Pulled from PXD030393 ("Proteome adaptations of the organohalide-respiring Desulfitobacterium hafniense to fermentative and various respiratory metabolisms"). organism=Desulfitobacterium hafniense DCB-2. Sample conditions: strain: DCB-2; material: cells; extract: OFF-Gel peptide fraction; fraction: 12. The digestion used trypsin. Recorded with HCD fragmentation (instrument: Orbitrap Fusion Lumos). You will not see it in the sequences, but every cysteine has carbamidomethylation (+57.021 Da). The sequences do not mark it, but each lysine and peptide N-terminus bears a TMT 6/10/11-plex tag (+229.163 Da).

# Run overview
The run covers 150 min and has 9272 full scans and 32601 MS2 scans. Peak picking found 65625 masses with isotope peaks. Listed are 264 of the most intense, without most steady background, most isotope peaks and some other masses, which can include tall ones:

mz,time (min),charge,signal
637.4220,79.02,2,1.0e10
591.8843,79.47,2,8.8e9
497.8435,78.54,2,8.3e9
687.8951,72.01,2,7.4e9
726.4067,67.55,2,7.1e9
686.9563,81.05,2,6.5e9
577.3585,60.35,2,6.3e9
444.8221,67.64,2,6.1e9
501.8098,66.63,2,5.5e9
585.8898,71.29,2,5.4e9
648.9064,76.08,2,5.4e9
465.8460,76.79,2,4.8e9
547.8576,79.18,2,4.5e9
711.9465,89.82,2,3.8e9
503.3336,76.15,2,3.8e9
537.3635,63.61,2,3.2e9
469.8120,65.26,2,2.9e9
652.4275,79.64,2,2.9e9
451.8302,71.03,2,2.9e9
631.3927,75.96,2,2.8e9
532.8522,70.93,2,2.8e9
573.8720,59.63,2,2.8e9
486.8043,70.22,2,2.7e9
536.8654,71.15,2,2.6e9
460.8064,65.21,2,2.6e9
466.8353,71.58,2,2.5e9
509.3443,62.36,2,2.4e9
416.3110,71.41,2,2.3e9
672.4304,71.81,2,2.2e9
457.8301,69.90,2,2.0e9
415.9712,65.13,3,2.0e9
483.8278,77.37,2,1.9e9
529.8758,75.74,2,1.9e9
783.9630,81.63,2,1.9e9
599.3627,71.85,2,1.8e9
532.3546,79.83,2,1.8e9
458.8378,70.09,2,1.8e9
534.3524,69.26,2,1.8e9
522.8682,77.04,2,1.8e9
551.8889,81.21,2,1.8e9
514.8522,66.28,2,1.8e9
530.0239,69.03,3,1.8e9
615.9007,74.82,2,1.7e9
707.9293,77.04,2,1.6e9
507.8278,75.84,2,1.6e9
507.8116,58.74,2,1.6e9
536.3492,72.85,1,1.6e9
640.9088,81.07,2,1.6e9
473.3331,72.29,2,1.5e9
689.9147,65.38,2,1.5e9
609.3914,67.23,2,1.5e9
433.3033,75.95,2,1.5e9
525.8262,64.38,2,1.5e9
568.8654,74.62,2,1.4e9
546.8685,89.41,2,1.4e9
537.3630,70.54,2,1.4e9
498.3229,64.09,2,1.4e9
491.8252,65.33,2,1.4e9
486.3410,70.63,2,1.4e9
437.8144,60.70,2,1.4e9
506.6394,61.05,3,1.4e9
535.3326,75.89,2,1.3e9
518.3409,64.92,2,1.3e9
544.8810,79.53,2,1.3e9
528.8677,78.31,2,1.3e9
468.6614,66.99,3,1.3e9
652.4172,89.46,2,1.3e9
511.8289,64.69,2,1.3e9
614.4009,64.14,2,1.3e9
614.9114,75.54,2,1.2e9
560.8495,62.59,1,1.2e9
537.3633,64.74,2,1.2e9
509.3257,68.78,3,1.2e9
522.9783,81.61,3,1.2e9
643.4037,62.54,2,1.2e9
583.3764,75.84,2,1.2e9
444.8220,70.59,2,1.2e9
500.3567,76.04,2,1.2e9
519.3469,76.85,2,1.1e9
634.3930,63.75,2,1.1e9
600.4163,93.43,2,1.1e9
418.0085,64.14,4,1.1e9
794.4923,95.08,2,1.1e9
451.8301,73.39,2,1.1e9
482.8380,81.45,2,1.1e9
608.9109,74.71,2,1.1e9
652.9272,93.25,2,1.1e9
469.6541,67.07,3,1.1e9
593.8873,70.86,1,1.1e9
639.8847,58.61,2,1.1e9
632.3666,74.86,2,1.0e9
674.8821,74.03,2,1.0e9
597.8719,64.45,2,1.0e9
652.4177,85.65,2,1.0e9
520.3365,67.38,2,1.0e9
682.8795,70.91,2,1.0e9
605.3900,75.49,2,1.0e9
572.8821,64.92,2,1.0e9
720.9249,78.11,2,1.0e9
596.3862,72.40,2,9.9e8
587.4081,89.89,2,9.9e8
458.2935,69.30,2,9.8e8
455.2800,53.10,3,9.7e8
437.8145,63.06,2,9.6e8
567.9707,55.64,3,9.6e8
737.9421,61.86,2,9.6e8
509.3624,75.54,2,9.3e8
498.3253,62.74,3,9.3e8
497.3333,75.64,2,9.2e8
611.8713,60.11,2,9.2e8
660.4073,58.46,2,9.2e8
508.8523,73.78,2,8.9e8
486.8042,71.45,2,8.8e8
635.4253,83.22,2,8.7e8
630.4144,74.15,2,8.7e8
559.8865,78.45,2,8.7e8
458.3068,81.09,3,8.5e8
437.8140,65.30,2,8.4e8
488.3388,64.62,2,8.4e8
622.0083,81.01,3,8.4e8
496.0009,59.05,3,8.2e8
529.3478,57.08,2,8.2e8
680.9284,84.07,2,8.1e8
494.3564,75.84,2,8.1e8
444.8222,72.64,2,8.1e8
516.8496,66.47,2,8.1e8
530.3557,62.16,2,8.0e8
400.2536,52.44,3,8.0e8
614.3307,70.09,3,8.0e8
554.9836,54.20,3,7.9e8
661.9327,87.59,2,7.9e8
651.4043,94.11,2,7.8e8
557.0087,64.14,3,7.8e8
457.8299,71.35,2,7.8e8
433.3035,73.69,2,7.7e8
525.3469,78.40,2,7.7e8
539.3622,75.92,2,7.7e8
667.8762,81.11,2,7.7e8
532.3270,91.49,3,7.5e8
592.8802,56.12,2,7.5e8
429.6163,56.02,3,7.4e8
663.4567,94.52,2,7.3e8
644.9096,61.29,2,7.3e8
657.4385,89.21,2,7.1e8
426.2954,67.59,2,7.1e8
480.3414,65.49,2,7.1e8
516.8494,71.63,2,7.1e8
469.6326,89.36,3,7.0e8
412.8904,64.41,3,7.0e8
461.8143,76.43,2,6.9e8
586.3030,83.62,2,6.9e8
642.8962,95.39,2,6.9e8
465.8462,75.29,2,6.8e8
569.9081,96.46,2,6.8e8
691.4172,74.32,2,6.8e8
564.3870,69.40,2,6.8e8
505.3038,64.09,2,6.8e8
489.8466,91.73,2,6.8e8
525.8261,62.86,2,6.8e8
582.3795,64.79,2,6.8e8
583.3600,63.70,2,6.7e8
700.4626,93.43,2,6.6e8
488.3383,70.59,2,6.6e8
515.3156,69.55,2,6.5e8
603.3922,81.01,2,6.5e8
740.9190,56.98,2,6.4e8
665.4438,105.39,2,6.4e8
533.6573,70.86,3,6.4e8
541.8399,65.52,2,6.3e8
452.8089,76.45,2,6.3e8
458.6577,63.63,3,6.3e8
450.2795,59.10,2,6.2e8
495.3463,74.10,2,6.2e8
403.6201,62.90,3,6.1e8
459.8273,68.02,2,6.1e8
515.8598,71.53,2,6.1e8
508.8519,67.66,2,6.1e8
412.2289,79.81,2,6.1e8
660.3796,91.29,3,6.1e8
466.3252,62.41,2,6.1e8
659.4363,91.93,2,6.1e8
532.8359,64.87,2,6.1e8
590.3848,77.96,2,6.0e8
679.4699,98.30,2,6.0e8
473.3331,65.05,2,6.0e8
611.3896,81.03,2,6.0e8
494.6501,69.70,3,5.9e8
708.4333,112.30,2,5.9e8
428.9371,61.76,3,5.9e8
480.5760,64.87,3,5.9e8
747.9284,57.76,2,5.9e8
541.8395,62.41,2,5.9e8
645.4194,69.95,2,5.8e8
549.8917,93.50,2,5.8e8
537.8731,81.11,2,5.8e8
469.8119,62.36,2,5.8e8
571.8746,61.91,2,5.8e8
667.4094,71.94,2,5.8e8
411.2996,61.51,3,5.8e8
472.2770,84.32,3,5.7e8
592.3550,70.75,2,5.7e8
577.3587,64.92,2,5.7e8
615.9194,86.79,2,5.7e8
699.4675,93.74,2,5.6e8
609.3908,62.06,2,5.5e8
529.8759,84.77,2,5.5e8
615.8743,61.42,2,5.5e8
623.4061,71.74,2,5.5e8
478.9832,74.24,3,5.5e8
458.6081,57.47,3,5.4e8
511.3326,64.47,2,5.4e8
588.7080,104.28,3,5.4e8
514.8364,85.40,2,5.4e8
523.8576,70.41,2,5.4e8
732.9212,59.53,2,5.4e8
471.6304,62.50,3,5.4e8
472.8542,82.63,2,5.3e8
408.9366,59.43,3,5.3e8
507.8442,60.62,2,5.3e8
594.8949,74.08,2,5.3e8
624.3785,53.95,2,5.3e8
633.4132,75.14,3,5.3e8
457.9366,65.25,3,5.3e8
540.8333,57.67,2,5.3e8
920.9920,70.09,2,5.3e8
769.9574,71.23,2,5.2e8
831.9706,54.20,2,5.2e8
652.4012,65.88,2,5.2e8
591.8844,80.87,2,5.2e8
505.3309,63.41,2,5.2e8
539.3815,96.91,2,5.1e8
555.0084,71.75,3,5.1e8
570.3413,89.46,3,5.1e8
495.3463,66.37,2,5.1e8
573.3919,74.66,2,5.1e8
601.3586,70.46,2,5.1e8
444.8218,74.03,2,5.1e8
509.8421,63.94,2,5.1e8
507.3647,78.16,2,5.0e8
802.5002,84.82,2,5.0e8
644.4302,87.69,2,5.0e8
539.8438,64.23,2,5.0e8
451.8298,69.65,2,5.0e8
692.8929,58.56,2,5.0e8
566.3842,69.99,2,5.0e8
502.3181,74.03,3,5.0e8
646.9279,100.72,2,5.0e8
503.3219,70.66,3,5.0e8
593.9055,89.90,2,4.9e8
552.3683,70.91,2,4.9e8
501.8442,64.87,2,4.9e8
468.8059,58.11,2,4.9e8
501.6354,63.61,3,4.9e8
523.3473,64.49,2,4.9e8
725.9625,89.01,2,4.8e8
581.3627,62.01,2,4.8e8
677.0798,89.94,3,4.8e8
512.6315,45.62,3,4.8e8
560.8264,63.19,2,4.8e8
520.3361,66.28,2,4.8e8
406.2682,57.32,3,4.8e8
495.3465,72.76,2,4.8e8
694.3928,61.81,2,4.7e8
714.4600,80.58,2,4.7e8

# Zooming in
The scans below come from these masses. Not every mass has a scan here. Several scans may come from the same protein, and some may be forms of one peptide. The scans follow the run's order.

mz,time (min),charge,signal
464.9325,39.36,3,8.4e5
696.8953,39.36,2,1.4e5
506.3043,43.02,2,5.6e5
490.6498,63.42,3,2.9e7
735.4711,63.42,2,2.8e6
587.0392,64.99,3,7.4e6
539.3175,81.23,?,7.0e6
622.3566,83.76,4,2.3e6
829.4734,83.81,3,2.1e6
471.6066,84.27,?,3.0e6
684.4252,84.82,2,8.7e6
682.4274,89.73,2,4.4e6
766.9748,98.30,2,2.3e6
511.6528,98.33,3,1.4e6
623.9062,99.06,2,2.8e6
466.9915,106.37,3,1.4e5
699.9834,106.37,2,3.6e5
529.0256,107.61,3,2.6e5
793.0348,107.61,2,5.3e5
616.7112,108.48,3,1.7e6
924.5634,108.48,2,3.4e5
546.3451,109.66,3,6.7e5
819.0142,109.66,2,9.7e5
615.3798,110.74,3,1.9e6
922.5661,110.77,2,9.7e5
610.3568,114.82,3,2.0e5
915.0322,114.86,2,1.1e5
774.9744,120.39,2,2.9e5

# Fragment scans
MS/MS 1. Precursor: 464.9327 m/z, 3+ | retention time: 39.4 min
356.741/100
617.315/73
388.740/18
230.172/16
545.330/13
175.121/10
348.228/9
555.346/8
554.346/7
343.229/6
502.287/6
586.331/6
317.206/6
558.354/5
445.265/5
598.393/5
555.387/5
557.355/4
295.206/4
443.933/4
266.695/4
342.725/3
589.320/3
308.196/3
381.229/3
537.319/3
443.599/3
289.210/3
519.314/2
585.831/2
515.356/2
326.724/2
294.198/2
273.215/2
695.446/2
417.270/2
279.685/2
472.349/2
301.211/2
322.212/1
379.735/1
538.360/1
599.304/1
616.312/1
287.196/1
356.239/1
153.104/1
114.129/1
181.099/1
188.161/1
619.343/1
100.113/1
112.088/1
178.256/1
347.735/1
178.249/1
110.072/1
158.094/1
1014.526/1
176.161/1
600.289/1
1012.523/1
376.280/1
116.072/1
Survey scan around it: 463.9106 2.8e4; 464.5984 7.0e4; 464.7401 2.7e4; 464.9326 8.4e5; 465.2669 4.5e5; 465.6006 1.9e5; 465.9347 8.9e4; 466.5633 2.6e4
Sequence: SQGDPM[+15.9949]KR, probability 0.98
Protein: UvrABC system protein A (Dhaf_2265, B8FST5)
Ion assignments:
mz,ion
112.088,imm R-NH3
158.094,y1-NH3+
175.121,y1+
230.172,intact tag
266.695,y2++
289.210,a1+
317.206,b1+
356.741,y4-CH4SO++
388.740,y4++
417.270,a2+
443.599,precursor-CH4SO+++
443.933,precursor-CH4SO+++ M+1
445.265,b2+
502.287,b3+
515.356,y2-NH3+
589.320,a4+
599.304,b4-H2O+
600.289,b4-NH3+
617.315,b4+

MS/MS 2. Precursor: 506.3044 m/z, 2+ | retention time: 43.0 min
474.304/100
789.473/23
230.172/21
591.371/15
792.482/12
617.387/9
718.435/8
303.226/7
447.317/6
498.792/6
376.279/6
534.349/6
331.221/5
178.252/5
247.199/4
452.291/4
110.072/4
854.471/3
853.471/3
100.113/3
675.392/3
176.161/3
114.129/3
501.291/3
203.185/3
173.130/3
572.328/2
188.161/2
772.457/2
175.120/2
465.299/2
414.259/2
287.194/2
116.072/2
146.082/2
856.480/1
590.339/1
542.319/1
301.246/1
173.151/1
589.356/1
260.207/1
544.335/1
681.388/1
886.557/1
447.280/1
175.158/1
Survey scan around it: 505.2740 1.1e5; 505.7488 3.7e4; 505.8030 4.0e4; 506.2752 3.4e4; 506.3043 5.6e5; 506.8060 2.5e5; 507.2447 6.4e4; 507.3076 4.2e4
Sequence: none found

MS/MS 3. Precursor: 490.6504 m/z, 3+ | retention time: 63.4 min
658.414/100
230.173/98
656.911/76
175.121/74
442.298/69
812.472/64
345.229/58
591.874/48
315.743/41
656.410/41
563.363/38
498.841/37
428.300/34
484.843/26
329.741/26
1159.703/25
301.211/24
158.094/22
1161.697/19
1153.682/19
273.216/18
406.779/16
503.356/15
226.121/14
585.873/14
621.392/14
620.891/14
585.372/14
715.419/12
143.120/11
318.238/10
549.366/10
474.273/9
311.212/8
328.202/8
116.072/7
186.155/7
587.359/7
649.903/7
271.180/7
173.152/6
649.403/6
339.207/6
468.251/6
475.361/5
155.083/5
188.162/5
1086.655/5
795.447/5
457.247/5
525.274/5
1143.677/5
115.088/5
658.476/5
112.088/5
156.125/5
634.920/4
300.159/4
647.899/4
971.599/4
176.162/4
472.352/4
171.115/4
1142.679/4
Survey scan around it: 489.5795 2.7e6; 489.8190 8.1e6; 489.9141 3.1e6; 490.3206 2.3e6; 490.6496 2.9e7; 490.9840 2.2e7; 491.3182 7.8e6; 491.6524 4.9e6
Sequence: AKPGAIEGIR, probability 0.99
Protein: Ferredoxin (Dhaf_4322, B8FUQ7)
Ion assignments:
mz,ion
112.088,imm R-NH3
143.120,int GI-CO
155.083,int PG
158.094,y1-NH3+
171.115,int GI
175.121,y1+
226.121,int PGA
230.173,intact tag
271.180,y2-NH3+
273.216,a1+
300.159,int IEG
301.211,b1+
328.202,y3-NH3+
329.741,b2++
339.207,int PGAI
345.229,y3+
406.779,b4++
442.298,b5++
457.247,y4-NH3+
468.251,int PGAIE
474.273,y4+
498.841,b6++
525.274,int PGAIEG
563.363,b7++
585.372,y9++
585.873,y9++ M+1
587.359,y5+
591.874,b8++
658.476,b2+
715.419,y7+
795.447,y8-NH3+
812.472,y8+

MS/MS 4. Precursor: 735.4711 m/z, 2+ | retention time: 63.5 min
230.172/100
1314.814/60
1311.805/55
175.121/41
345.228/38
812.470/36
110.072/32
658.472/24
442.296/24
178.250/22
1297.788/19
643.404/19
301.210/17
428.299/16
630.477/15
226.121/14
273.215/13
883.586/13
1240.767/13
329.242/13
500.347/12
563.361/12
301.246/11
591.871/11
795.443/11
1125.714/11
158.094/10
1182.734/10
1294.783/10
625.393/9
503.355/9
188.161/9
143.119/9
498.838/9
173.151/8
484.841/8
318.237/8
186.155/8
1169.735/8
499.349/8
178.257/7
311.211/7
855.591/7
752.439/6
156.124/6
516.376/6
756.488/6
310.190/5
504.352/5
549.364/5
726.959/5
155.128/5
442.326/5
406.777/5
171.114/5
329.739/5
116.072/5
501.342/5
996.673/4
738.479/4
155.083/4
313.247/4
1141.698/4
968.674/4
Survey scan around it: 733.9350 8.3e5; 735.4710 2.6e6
Same neutral mass as scan 3, in a different charge state and at about the same time. Recurring here: that scan's b2+, b5++, b6++, b7++, b8++, y1+, y3+ and y8+.
Sequence: AKPGAIEGIR, probability 0.99
Protein: Ferredoxin (Dhaf_4322, B8FUQ7)
Ion assignments:
mz,ion
158.094,y1-NH3+
175.121,y1+
226.121,int PGA
230.172,intact tag
273.215,a1+
301.210,b1+
345.228,y3+
442.296,b5++
498.838,b6++
563.361,b7++
591.871,b8++
630.477,a2+
658.472,b2+
726.959,precursor-NH3++
795.443,y8-NH3+
812.470,y8+
855.591,a5+
883.586,b5+
968.674,a6+
996.673,b6+
1125.714,b7+
1169.735,y9+
1182.734,b8+

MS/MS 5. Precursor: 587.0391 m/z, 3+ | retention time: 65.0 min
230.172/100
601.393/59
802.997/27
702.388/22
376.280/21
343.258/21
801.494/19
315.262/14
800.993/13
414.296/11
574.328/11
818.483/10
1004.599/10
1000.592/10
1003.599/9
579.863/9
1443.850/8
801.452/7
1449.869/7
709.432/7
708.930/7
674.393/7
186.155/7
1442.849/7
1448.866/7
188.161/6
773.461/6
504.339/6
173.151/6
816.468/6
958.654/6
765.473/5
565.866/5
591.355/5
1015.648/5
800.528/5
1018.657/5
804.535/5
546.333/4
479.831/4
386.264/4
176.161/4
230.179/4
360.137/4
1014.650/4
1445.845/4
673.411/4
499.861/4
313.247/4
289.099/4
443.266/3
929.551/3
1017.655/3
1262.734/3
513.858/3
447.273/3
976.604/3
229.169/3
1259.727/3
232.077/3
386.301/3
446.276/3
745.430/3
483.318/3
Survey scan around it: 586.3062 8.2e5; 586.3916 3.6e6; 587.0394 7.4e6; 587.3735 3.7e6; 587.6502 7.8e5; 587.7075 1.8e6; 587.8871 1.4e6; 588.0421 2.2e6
Sequence: LACQVKPQK, probability 0.99
Protein: Ferredoxin (Dhaf_4322, B8FUQ7)
Ion assignments:
mz,ion
230.172,intact tag
315.262,a1+
343.258,b1+
360.137,int ACQ
376.280,y1+
386.301,a2+
414.296,b2+
479.831,y4++
504.339,y2+
546.333,a3+
574.328,b3+
579.863,b6++
601.393,y3+
673.411,y7++
674.393,a4+
702.388,b4+
708.930,y8++
709.432,y8++ M+1
745.430,int CQVK
773.461,a5+
801.452,b5+
958.654,y4+

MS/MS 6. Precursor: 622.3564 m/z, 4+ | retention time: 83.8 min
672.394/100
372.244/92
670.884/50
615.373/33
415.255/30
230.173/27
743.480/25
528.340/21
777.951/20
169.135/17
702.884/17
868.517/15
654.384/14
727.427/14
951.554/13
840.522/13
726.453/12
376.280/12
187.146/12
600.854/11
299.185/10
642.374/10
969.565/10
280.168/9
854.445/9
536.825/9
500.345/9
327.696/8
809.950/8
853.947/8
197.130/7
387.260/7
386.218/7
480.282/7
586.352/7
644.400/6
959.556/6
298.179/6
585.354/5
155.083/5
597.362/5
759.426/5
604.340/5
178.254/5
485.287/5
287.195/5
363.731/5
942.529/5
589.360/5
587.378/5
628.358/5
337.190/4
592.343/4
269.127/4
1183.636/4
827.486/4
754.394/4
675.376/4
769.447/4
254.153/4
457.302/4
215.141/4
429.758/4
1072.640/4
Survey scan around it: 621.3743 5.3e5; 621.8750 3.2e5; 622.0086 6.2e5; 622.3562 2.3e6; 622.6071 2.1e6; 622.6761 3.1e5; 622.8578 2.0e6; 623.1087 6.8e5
Sequence: GQLSGPVTLGM[+15.9949]QITDPNRK, probability 0.99
Protein: Methionine synthase (Dhaf_2318, B8FTB5)
Ion assignments:
mz,ion
155.083,int GP
169.135,int PV-CO
187.146,int TL-CO
197.130,int PV
215.141,int TL
230.173,intact tag
254.153,int GPV
280.168,int PVT-H2O
287.195,b1+
298.179,int PVT
363.731,y4-NH3++
372.244,y4++
376.280,y1+
387.260,a2+
415.255,b2+
429.758,y5++
480.282,y6++
500.345,a3+
528.340,b3+
536.825,y7++
587.378,a4+
592.343,y8-NH3++
597.362,b4-H2O+
600.854,y8++
615.373,b4+
644.400,a5+
654.384,b5-H2O+
670.884,y10-CH4SO++
672.394,b5+
702.884,y10++
726.453,y4-NH3+
727.427,y11-CH4SO++
743.480,y4+
759.426,y11++
769.447,b6+
777.951,y12-CH4SO++
809.950,y12++
840.522,a7+
868.517,b7+
942.529,y6-NH3+
951.554,b8-H2O+
959.556,y6+
969.565,b8+
1072.640,y7+

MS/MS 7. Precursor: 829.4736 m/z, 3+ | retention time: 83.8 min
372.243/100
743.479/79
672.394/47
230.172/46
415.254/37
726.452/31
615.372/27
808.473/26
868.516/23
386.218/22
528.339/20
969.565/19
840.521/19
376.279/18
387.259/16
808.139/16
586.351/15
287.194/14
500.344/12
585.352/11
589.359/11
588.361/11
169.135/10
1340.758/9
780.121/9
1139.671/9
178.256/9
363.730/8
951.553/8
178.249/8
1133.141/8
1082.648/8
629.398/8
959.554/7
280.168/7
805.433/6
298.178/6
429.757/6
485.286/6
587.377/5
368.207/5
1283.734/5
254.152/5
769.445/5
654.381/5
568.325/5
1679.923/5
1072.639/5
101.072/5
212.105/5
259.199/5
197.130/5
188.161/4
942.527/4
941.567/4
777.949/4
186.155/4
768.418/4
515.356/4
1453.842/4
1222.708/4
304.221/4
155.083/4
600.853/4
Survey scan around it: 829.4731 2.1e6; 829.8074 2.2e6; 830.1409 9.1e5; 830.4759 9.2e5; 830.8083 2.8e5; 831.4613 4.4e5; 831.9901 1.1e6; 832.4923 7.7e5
Same neutral mass as scan 6, at another charge and at about the same time. The peaks in common include that scan's b8+, y1+, y4+, y4++, y5++, y6+, y7+ and y8++.
Sequence: GQLSGPVTLGM[+15.9949]QITDPNRK, probability 0.99
Protein: Methionine synthase (Dhaf_2318, B8FTB5)
Ion assignments:
mz,ion
101.072,imm Q
155.083,int GP
169.135,int PV-CO
197.130,int PV
212.105,int PN
230.172,intact tag
254.152,int GPV
259.199,a1+
280.168,int PVT-H2O
287.194,b1+
298.178,int PVT
363.730,y4-NH3++
368.207,int PNR
372.243,y4++
376.279,y1+
387.259,a2+
415.254,b2+
429.757,y5++
500.344,a3+
515.356,y2-NH3+
528.339,b3+
587.377,a4+
600.853,y8++
615.372,b4+
629.398,y3-NH3+
654.381,b5-H2O+
672.394,b5+
726.452,y4-NH3+
743.479,y4+
769.445,b6+
808.139,precursor-CH4SO+++
808.473,precursor-CH4SO+++ M+1
840.521,a7+
868.516,b7+
941.567,a8+
942.527,y6-NH3+
951.553,b8-H2O+
959.554,y6+
969.565,b8+
1072.639,y7+
1082.648,b9+
1139.671,b10+
1222.708,b11-CH4SO+
1283.734,y9-CH4SO+
1340.758,y10-CH4SO+
1453.842,y11-CH4SO+
1679.923,b15-CH4SO+

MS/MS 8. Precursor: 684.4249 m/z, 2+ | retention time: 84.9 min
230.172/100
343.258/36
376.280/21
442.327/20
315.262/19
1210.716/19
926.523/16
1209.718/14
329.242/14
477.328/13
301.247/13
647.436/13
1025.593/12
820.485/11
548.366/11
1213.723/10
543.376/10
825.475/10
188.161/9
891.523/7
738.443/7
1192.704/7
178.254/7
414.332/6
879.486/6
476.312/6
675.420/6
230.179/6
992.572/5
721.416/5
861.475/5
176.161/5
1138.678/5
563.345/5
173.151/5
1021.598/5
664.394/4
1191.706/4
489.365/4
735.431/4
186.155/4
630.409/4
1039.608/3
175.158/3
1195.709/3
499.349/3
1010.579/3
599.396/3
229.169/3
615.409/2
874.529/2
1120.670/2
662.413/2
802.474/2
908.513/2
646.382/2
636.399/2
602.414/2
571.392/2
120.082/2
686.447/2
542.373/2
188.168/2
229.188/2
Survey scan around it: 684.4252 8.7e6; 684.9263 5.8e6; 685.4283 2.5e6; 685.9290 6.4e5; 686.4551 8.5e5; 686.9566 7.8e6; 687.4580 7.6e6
Sequence: LVTSW[+3.9949]ATK, probability 0.90
Protein: Threonine aldolase (Dhaf_1081, B8FZR7)
Ion assignments:
mz,ion
230.172,intact tag
315.262,a1+
343.258,b1+
376.280,y1+
414.332,a2+
442.327,b2+
477.328,y2+
543.376,b3+
548.366,y3+
602.414,a4+
630.409,b4+
675.420,precursor-H2O++
721.416,y4-NH3+
738.443,y4+
802.474,b5-H2O+
820.485,b5+
825.475,y5+
891.523,b6+
908.513,y6-H2O+
926.523,y6+
992.572,b7+
1025.593,y7+

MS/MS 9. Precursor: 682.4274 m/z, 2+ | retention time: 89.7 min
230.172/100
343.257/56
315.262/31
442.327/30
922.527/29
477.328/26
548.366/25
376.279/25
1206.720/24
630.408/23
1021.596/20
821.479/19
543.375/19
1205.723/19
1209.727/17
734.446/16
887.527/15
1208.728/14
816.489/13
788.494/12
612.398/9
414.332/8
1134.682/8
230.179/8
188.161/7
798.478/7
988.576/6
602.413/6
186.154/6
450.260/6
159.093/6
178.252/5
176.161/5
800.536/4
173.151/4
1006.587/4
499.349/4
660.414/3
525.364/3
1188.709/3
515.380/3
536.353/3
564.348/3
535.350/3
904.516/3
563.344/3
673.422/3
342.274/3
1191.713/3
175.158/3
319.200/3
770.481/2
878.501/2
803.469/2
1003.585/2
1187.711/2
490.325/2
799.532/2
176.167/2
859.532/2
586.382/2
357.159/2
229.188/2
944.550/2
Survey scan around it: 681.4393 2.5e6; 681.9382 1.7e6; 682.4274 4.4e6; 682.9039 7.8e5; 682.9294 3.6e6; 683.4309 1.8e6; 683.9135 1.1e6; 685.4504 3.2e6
Compared with scan 8, this peptide measures about 3.99 Da lighter. Shared peaks include that scan's b1+, b2+, b3+, b4+, y1+, y2+ and y3+. Shifted by that mass: that scan's b5+ to 816.489, b6+ to 887.527, b7+ to 988.576, y4+ to 734.446, y5+ to 821.479.
Sequence: LVTSWATK, probability 0.99
Protein: Threonine aldolase (Dhaf_1081, B8FZR7)
Ion assignments:
mz,ion
159.093,imm W
230.172,intact tag
315.262,a1+
343.257,b1+
376.279,y1+
414.332,a2+
442.327,b2+
477.328,y2+
515.380,a3+
525.364,b3-H2O+
543.375,b3+
548.366,y3+
602.413,a4+
612.398,b4-H2O+
630.408,b4+
673.422,precursor-H2O++
734.446,y4+
788.494,a5+
798.478,b5-H2O+
803.469,y5-H2O+
816.489,b5+
821.479,y5+
859.532,a6+
887.527,b6+
904.516,y6-H2O+
922.527,y6+
988.576,b7+
1003.585,y7-H2O+
1021.596,y7+

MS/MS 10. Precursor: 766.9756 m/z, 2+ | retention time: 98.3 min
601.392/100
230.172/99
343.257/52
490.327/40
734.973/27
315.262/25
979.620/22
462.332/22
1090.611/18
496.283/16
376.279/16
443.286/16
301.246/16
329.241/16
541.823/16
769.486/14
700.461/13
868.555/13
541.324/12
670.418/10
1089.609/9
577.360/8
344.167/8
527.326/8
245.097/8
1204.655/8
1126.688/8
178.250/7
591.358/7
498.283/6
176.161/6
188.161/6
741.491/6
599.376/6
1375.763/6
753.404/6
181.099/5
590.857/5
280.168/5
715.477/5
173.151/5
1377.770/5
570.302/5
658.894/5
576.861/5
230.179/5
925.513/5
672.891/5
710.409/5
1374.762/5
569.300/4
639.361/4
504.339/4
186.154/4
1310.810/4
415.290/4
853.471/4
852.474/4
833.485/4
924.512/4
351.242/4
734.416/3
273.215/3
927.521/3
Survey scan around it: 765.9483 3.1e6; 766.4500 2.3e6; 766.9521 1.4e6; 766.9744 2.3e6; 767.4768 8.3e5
Sequence: LFPM[+15.9949]VVPQK, probability 0.99
Protein: UvrABC system protein C (uvrC, Q24WC0)
Ion assignments:
mz,ion
230.172,intact tag
315.262,a1+
343.257,b1+
344.167,int PM[+15.9949]V
376.279,y1+
462.332,a2+
490.327,b2+
504.339,y2+
601.392,y3+
670.418,b4-CH4SO+
700.461,y4+
734.416,b4+
734.973,precursor-CH4SO++
769.486,b5-CH4SO+
833.485,b5+
868.555,b6-CH4SO+
979.620,y7-CH4SO+
1126.688,y8-CH4SO+

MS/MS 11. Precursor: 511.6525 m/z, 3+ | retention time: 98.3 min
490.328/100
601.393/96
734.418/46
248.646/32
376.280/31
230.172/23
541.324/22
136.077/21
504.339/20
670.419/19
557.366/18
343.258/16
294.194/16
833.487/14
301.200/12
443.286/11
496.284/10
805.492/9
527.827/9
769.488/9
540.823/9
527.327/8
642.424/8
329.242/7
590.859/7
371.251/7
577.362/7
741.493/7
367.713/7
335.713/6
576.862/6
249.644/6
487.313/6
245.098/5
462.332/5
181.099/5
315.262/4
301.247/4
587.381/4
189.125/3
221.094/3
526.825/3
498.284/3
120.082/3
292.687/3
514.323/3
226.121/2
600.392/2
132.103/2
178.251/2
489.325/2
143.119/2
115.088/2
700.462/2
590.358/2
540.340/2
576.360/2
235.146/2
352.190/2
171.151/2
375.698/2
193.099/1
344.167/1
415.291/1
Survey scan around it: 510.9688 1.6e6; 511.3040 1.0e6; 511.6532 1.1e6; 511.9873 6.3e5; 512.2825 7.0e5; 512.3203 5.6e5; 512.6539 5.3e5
Same neutral mass as scan 10, in a different charge state and at about the same time. Shared peaks include scan 10's b1+, b2+, b4+, b5+, y1+, y2+, y3+ and y4+.
Sequence: LFPM[+15.9949]VVPQK, probability 0.99
Protein: UvrABC system protein C (uvrC, Q24WC0)
Ion assignments:
mz,ion
120.082,imm F
226.121,int PQ
230.172,intact tag
245.098,int PM[+15.9949]
292.687,y3-NH3++
301.200,y3++
315.262,a1+
343.258,b1+
344.167,int PM[+15.9949]V
376.280,y1+
462.332,a2+
487.313,y2-NH3+
490.328,b2+
504.339,y2+
587.381,b3+
601.393,y3+
670.419,b4-CH4SO+
700.462,y4+
734.418,b4+
769.488,b5-CH4SO+
805.492,a5+
833.487,b5+

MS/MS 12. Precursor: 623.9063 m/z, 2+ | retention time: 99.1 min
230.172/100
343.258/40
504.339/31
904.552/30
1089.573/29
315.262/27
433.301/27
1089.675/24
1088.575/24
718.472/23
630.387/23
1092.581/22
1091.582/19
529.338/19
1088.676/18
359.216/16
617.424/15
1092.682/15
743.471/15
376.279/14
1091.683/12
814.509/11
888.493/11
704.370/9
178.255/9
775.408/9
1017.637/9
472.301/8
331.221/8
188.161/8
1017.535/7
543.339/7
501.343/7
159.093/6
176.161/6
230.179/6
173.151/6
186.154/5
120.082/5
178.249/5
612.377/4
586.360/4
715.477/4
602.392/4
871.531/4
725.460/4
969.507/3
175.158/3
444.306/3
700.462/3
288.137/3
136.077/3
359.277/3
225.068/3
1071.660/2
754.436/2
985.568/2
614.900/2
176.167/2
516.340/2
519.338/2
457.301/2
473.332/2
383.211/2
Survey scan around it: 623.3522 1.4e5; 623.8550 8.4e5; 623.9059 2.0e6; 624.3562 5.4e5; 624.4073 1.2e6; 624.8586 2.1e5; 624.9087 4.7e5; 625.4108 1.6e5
Sequence: LWTLAGK, probability 0.99
Protein: Acyltransferase 3 domain-containing protein (Dhaf_1656, B8FPH7)
Ion assignments:
mz,ion
159.093,imm W
230.172,intact tag
288.137,int WT
315.262,a1+
343.258,b1+
376.279,y1+
433.301,y2+
501.343,a2+
504.339,y3+
529.338,b2+
602.392,a3+
612.377,b3-H2O+
614.900,precursor-H2O++
617.424,y4+
630.387,b3+
700.462,y5-H2O+
715.477,a4+
718.472,y5+
725.460,b4-H2O+
743.471,b4+
814.509,b5+
871.531,b6+
904.552,y6+

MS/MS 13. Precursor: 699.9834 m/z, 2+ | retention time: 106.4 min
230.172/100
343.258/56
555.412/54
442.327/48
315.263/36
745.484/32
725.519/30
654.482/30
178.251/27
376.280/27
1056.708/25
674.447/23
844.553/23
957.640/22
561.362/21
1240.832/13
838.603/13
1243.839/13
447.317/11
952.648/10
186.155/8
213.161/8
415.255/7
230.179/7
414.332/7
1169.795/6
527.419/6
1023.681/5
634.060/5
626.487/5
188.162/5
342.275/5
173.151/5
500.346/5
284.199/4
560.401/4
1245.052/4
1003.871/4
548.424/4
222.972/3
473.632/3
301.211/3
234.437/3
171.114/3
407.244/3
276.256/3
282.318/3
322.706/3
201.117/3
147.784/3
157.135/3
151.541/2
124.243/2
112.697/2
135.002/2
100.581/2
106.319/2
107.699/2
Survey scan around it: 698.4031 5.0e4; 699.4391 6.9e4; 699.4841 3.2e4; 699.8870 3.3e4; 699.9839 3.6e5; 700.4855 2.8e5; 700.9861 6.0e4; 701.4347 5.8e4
Sequence: IVLVALNAK, probability 0.99
Protein: Radical SAM domain protein (Dhaf_4724, B8FYW7)
Ion assignments:
mz,ion
171.114,int VA
213.161,int VL
230.172,intact tag
284.199,int LVA
315.263,a1+
343.258,b1+
376.280,y1+
414.332,a2+
442.327,b2+
447.317,y2+
527.419,a3+
555.412,b3+
561.362,y3+
626.487,a4+
654.482,b4+
674.447,y4+
725.519,b5+
745.484,y5+
838.603,b6+
844.553,y6+
952.648,b7+
957.640,y7+
1023.681,b8+
1056.708,y8+

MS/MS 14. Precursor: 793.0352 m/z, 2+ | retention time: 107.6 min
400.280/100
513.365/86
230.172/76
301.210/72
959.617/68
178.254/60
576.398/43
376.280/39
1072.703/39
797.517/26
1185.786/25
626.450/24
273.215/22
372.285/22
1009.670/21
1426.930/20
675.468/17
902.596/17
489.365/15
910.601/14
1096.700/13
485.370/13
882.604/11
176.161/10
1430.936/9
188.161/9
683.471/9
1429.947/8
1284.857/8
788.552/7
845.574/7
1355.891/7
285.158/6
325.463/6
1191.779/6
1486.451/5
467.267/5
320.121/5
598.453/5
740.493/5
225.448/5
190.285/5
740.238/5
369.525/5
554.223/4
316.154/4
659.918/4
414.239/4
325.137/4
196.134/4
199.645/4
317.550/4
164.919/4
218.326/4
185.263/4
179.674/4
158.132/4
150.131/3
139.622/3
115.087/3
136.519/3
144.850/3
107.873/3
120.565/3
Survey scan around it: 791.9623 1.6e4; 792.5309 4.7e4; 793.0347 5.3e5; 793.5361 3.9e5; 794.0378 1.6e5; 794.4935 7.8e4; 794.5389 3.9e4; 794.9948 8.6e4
Sequence: AVIIGGGLVSLK, probability 0.99
Protein: FAD-dependent pyridine nucleotide-disulphide oxidoreductase (Dhaf_0883, B8FX60)
Ion assignments:
mz,ion
230.172,intact tag
273.215,a1+
285.158,int IGGG
301.210,b1+
372.285,a2+
376.280,y1+
400.280,b2+
485.370,a3+
489.365,y2+
513.365,b3+
576.398,y3+
598.453,a4+
626.450,b4+
675.468,y4+
683.471,b5+
740.493,b6+
788.552,y5+
797.517,b7+
845.574,y6+
882.604,a8+
902.596,y7+
910.601,b8+
959.617,y8+
1009.670,b9+
1072.703,y9+
1096.700,b10+
1185.786,y10+
1191.779,b11-H2O+
1284.857,y11+

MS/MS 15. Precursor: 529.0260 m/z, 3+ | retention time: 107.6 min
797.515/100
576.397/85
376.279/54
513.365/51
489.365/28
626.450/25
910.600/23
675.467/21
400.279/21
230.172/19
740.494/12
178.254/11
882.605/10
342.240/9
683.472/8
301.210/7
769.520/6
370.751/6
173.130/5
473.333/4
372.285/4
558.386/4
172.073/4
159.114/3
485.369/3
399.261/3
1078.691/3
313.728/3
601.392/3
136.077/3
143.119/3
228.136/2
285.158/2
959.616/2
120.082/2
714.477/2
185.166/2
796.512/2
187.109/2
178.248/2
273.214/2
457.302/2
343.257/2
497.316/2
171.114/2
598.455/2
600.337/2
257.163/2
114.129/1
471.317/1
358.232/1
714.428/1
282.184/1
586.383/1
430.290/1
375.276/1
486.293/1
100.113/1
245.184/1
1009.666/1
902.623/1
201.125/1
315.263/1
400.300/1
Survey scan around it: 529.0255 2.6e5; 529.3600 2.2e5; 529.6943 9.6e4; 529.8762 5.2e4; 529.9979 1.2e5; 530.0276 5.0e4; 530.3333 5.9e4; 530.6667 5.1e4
Same neutral mass as scan 14, in a different charge state and at about the same time. Shared peaks include scan 14's b7+, b8+, b9+, y1+, y2+, y3+, y4+ and y8+.
Sequence: AVIIGGGLVSLK, probability 0.99
Protein: FAD-dependent pyridine nucleotide-disulphide oxidoreductase (Dhaf_0883, B8FX60)
Ion assignments:
mz,ion
143.119,int IG-CO
159.114,int VS-CO
171.114,int IG
172.073,int GGG
173.130,int SL-CO
187.109,int VS
201.125,int SL
228.136,int IGG
230.172,intact tag
245.184,y2++
273.214,a1+
285.158,int IGGG
301.210,b1+
372.285,a2+
376.279,y1+
400.279,b2+
485.369,a3+
489.365,y2+
513.365,b3+
558.386,y3-H2O+
576.397,y3+
598.455,a4+
626.450,b4+
675.467,y4+
683.472,b5+
740.494,b6+
769.520,a7+
797.515,b7+
882.605,a8+
910.600,b8+
959.616,y8+
1009.666,b9+
1078.691,b10-H2O+

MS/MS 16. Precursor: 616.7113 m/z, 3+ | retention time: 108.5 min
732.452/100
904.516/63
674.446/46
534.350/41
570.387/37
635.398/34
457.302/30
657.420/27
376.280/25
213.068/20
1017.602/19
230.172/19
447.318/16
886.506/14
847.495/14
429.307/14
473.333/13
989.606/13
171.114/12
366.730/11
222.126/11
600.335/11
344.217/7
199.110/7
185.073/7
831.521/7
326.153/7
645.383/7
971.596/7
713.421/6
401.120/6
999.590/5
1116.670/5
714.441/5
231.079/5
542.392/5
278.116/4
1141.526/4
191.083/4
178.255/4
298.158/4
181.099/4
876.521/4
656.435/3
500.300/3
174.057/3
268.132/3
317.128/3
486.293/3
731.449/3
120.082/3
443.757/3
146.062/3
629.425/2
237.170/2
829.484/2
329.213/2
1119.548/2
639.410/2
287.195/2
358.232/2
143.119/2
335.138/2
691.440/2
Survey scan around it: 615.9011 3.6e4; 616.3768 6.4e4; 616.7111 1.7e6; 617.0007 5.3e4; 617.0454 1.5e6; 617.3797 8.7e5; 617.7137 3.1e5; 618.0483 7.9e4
Sequence: GGILSW[+3.9949]GIVPTSAK, probability 0.90
Protein: Methionine synthase (Dhaf_2318, B8FTB5)
Ion assignments:
mz,ion
143.119,int GI-CO
171.114,int GI
181.099,int PT-H2O
199.110,int PT
230.172,intact tag
278.116,int SW[+3.9949]
287.195,b1+
317.128,int SW[+3.9949]G-H2O
335.138,int SW[+3.9949]G
344.217,b2+
366.730,y5++
376.280,y1+
429.307,a3+
447.318,y2+
457.302,b3+
534.350,y3+
542.392,a4+
570.387,b4+
629.425,a5+
635.398,y4+
639.410,b5-H2O+
657.420,b5+
714.441,y5-H2O+
732.452,y5+
829.484,b6-H2O+
831.521,y6+
847.495,b6+
876.521,a7+
886.506,b7-H2O+
904.516,b7+
989.606,a8+
999.590,b8-H2O+
1017.602,b8+
1116.670,b9+

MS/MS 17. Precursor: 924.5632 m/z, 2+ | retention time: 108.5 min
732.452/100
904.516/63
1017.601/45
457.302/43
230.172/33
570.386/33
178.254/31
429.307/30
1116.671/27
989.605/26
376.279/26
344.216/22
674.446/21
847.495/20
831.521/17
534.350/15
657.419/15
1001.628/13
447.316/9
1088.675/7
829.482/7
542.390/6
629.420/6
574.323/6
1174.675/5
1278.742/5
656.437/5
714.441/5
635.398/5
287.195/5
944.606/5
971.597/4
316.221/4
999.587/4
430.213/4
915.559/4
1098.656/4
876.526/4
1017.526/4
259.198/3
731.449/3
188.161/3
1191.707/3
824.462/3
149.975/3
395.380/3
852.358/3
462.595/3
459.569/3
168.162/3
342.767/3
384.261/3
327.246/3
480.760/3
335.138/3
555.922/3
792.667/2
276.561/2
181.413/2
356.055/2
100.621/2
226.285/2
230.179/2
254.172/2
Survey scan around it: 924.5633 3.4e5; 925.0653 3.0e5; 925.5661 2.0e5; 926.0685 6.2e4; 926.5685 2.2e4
The same neutral mass as scan 16, in a different charge state and at about the same time. Recurring here: that scan's b8+, b9+, y1+, y2+, y3+, y4+, y5+ and y6+.
Sequence: GGILSW[+3.9949]GIVPTSAK, probability 0.90
Protein: Methionine synthase (Dhaf_2318, B8FTB5)
Ion assignments:
mz,ion
230.172,intact tag
259.198,a1+
287.195,b1+
316.221,a2+
335.138,int SW[+3.9949]G
344.216,b2+
376.279,y1+
429.307,a3+
447.316,y2+
457.302,b3+
534.350,y3+
542.390,a4+
570.386,b4+
629.420,a5+
635.398,y4+
657.419,b5+
714.441,y5-H2O+
732.452,y5+
829.482,b6-H2O+
831.521,y6+
847.495,b6+
876.526,a7+
904.516,b7+
915.559,precursor-H2O++
944.606,y7+
989.605,a8+
999.587,b8-H2O+
1001.628,y8+
1017.601,b8+
1088.675,a9+
1098.656,b9-H2O+
1116.671,b9+
1174.675,y9-NH3+
1191.707,y9+
1278.742,y10+

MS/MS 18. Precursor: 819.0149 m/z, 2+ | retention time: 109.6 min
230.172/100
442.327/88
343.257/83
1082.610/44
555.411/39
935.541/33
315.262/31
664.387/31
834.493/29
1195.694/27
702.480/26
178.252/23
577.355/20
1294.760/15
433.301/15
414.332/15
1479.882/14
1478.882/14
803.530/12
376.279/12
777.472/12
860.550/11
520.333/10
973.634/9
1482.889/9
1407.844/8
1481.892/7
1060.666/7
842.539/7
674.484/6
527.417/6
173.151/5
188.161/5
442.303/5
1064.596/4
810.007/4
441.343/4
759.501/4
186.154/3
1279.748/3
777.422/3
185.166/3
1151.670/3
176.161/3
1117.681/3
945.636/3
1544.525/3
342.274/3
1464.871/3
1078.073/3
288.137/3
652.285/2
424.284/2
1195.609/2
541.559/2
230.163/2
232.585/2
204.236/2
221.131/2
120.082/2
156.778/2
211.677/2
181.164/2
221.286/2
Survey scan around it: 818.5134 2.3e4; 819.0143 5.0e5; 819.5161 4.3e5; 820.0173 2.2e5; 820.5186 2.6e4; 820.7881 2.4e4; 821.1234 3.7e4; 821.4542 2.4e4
Sequence: LVIFTGLSGSGK, probability 0.99
Protein: UvrABC system protein A (Dhaf_2265, B8FST5)
Ion assignments:
mz,ion
120.082,imm F
230.172,intact tag
315.262,a1+
343.257,b1+
376.279,y1+
414.332,a2+
433.301,y2+
442.327,b2+
520.333,y3+
527.417,a3+
555.411,b3+
577.355,y4+
664.387,y5+
674.484,a4+
702.480,b4+
777.472,y6+
803.530,b5+
810.007,precursor-H2O++
834.493,y7+
842.539,b6-H2O+
860.550,b6+
935.541,y8+
945.636,a7+
973.634,b7+
1060.666,b8+
1064.596,y9-H2O+
1082.610,y9+
1117.681,b9+
1195.694,y10+
1294.760,y11+

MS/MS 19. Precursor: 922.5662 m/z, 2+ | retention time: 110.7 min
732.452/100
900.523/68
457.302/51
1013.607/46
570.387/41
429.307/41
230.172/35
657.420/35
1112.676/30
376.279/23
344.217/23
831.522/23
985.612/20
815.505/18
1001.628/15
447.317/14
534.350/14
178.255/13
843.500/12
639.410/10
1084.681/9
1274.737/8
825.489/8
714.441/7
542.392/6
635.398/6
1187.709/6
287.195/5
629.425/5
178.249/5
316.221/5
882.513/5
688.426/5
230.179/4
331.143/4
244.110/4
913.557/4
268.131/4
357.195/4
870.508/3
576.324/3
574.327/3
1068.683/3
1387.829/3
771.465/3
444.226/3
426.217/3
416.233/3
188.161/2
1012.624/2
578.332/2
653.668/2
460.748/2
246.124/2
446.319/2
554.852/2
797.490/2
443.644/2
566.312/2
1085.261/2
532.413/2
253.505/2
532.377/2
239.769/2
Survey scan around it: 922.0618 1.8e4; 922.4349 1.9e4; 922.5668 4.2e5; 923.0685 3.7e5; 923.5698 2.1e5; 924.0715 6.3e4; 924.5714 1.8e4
Against scan 17, the neutral mass is about 3.99 Da lighter. Shared peaks include scan 17's b5+, y1+, y2+, y3+, y4+, y5+, y6+ and y8+. Shifted by that mass: that scan's b6+ to 843.500, b7+ to 900.523, b8+ to 1013.607, b9+ to 1112.676, y9+ to 1187.709.
Sequence: GGILSWGIVPTSAK, probability 0.99
Protein: Methionine synthase (Dhaf_2318, B8FTB5)
Ion assignments:
mz,ion
230.172,intact tag
244.110,int WG
287.195,b1+
316.221,a2+
331.143,int SWG
344.217,b2+
357.195,int WGI
376.279,y1+
429.307,a3+
444.226,int LSWG
447.317,y2+
457.302,b3+
534.350,y3+
542.392,a4+
570.387,b4+
629.425,a5+
635.398,y4+
639.410,b5-H2O+
657.420,b5+
714.441,y5-H2O+
732.452,y5+
815.505,a6+
825.489,b6-H2O+
831.522,y6+
843.500,b6+
882.513,b7-H2O+
900.523,b7+
913.557,precursor-H2O++
985.612,a8+
1001.628,y8+
1013.607,b8+
1084.681,a9+
1112.676,b9+
1187.709,y9+
1274.737,y10+
1387.829,y11+

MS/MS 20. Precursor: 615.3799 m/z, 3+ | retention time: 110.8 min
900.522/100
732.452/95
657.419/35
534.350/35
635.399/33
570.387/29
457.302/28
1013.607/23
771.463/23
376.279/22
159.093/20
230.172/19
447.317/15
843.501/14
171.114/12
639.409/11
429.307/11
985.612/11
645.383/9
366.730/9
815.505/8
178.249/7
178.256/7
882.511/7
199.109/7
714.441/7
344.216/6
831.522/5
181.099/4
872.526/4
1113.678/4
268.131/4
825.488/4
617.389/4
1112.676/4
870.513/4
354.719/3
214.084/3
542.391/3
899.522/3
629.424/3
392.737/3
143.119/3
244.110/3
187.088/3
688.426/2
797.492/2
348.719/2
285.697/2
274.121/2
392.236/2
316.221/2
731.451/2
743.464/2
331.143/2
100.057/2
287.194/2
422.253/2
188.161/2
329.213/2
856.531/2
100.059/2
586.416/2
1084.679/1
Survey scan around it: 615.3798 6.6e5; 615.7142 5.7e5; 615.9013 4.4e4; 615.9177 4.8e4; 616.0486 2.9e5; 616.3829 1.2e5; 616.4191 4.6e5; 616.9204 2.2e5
The same neutral mass as scan 19, in a different charge state and at about the same time. The peaks in common include scan 19's b8+, b9+, y1+, y2+, y3+, y4+, y5+ and y6+.
Sequence: GGILSWGIVPTSAK, probability 0.99
Protein: Methionine synthase (Dhaf_2318, B8FTB5)
Ion assignments:
mz,ion
143.119,int GI-CO
159.093,imm W
171.114,int GI
181.099,int PT-H2O
199.109,int PT
230.172,intact tag
244.110,int WG
274.121,int SW
287.194,b1+
316.221,a2+
331.143,int SWG
344.216,b2+
366.730,y5++
376.279,y1+
429.307,a3+
447.317,y2+
457.302,b3+
534.350,y3+
542.391,a4+
570.387,b4+
617.389,y4-H2O+
629.424,a5+
635.399,y4+
639.409,b5-H2O+
657.419,b5+
714.441,y5-H2O+
732.452,y5+
815.505,a6+
825.488,b6-H2O+
831.522,y6+
843.501,b6+
872.526,a7+
882.511,b7-H2O+
900.522,b7+
985.612,a8+
1013.607,b8+
1084.679,a9+
1112.676,b9+
1113.678,b9+ M+1

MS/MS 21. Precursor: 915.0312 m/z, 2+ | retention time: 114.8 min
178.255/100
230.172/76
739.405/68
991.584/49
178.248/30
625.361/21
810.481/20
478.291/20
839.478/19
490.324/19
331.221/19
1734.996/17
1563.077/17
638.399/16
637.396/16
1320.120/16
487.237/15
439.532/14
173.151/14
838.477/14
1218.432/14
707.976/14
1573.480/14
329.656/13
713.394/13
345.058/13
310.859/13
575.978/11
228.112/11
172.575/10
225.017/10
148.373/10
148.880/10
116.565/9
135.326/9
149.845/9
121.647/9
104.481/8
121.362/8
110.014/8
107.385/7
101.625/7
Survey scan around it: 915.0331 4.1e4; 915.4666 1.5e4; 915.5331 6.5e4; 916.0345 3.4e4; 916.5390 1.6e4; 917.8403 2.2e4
Sequence: TFFNVPSGIFNK, probability 0.98
Protein: Serine protease (Dhaf_3307, B8G2H5)
Ion assignments:
mz,ion
230.172,intact tag
331.221,b1+
478.291,b2+
490.324,y2+
625.361,b3+
637.396,y3+
739.405,b4+
810.481,a5+
838.477,b5+
991.584,y7+

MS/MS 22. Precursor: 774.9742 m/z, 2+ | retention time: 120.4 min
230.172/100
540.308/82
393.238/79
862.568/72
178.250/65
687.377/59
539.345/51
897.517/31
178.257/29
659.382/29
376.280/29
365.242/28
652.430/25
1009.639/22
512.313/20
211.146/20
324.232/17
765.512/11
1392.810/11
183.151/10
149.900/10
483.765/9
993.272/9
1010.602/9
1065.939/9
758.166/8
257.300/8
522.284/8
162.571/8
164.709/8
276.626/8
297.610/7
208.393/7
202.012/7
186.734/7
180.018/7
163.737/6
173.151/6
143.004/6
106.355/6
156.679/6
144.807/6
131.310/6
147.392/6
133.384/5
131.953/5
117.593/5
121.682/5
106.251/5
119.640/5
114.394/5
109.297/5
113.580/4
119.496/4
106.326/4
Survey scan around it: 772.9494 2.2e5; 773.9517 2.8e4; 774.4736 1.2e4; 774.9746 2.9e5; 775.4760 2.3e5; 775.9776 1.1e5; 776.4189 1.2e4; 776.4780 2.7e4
Sequence: YFFPLIYK, probability 0.99
Protein: Glycosyl transferase family 2 (Dhaf_0177, B8FZG2)
Ion assignments:
mz,ion
183.151,int PL-CO
211.146,int PL
230.172,intact tag
324.232,int PLI
365.242,a1+
376.280,y1+
393.238,b1+
512.313,a2+
539.345,y2+
540.308,b2+
652.430,y3+
659.382,a3+
687.377,b3+
765.512,y4+
862.568,y5+
897.517,b5+
1009.639,y6+
1010.602,b6+

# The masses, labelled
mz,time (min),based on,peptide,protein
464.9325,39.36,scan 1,SQGDPM[+15.9949]KR,UvrABC system protein A (B8FST5)
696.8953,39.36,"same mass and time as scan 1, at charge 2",SQGDPM[+15.9949]KR,UvrABC system protein A (B8FST5)
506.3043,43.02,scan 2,unknown,-
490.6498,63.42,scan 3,AKPGAIEGIR,Ferredoxin (B8FUQ7)
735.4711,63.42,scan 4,AKPGAIEGIR,Ferredoxin (B8FUQ7)
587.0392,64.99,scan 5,LACQVKPQK,Ferredoxin (B8FUQ7)
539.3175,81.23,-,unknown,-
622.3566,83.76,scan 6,GQLSGPVTLGM[+15.9949]QITDPNRK,Methionine synthase (B8FTB5)
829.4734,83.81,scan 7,GQLSGPVTLGM[+15.9949]QITDPNRK,Methionine synthase (B8FTB5)
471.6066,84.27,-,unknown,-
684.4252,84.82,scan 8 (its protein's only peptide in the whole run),LVTSW[+3.9949]ATK,Threonine aldolase (B8FZR7) (rests on one peptide)
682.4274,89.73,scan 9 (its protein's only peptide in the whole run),LVTSWATK,Threonine aldolase (B8FZR7) (rests on one peptide)
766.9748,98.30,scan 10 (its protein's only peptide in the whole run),LFPM[+15.9949]VVPQK,uvrC (rests on one peptide)
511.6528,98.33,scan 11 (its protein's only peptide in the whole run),LFPM[+15.9949]VVPQK,uvrC (rests on one peptide)
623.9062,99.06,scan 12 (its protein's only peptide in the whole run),LWTLAGK,Acyltransferase 3 domain-containing protein (B8FPH7) (rests on one peptide)
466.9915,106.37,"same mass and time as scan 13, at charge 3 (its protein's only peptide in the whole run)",IVLVALNAK,Radical SAM domain protein (B8FYW7) (rests on one peptide)
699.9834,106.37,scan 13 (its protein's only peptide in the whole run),IVLVALNAK,Radical SAM domain protein (B8FYW7) (rests on one peptide)
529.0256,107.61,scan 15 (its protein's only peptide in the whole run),AVIIGGGLVSLK,FAD-dependent pyridine nucleotide-disulphide oxidoreductase (B8FX60) (rests on one peptide)
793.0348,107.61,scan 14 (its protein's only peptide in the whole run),AVIIGGGLVSLK,FAD-dependent pyridine nucleotide-disulphide oxidoreductase (B8FX60) (rests on one peptide)
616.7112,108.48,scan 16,GGILSW[+3.9949]GIVPTSAK,Methionine synthase (B8FTB5)
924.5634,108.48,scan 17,GGILSW[+3.9949]GIVPTSAK,Methionine synthase (B8FTB5)
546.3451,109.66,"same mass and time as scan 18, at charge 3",LVIFTGLSGSGK,UvrABC system protein A (B8FST5)
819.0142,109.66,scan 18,LVIFTGLSGSGK,UvrABC system protein A (B8FST5)
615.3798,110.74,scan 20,GGILSWGIVPTSAK,Methionine synthase (B8FTB5)
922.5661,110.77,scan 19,GGILSWGIVPTSAK,Methionine synthase (B8FTB5)
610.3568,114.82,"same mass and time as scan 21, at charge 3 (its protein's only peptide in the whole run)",TFFNVPSGIFNK,Serine protease (B8G2H5) (rests on one peptide)
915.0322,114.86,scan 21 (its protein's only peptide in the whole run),TFFNVPSGIFNK,Serine protease (B8G2H5) (rests on one peptide)
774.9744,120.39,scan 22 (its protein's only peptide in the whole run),YFFPLIYK,Glycosyl transferase family 2 (B8FZG2) (rests on one peptide)

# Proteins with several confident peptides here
- Scans 1 and 18: 2 peptides of UvrABC system protein A (Dhaf_2265, B8FST5). These scans cover residues 26-37 and 550-557 of its 820 residues.
- Scans 3, 4 and 5: 2 peptides of Ferredoxin (Dhaf_4322, B8FUQ7). These scans cover residues 73-81 and 397-406 of its 611 residues.
- Scans 6, 7, 16, 17, 19 and 20: 2 peptides of Methionine synthase (Dhaf_2318, B8FTB5). These scans cover residues 137-155 and 278-291 of its 357 residues.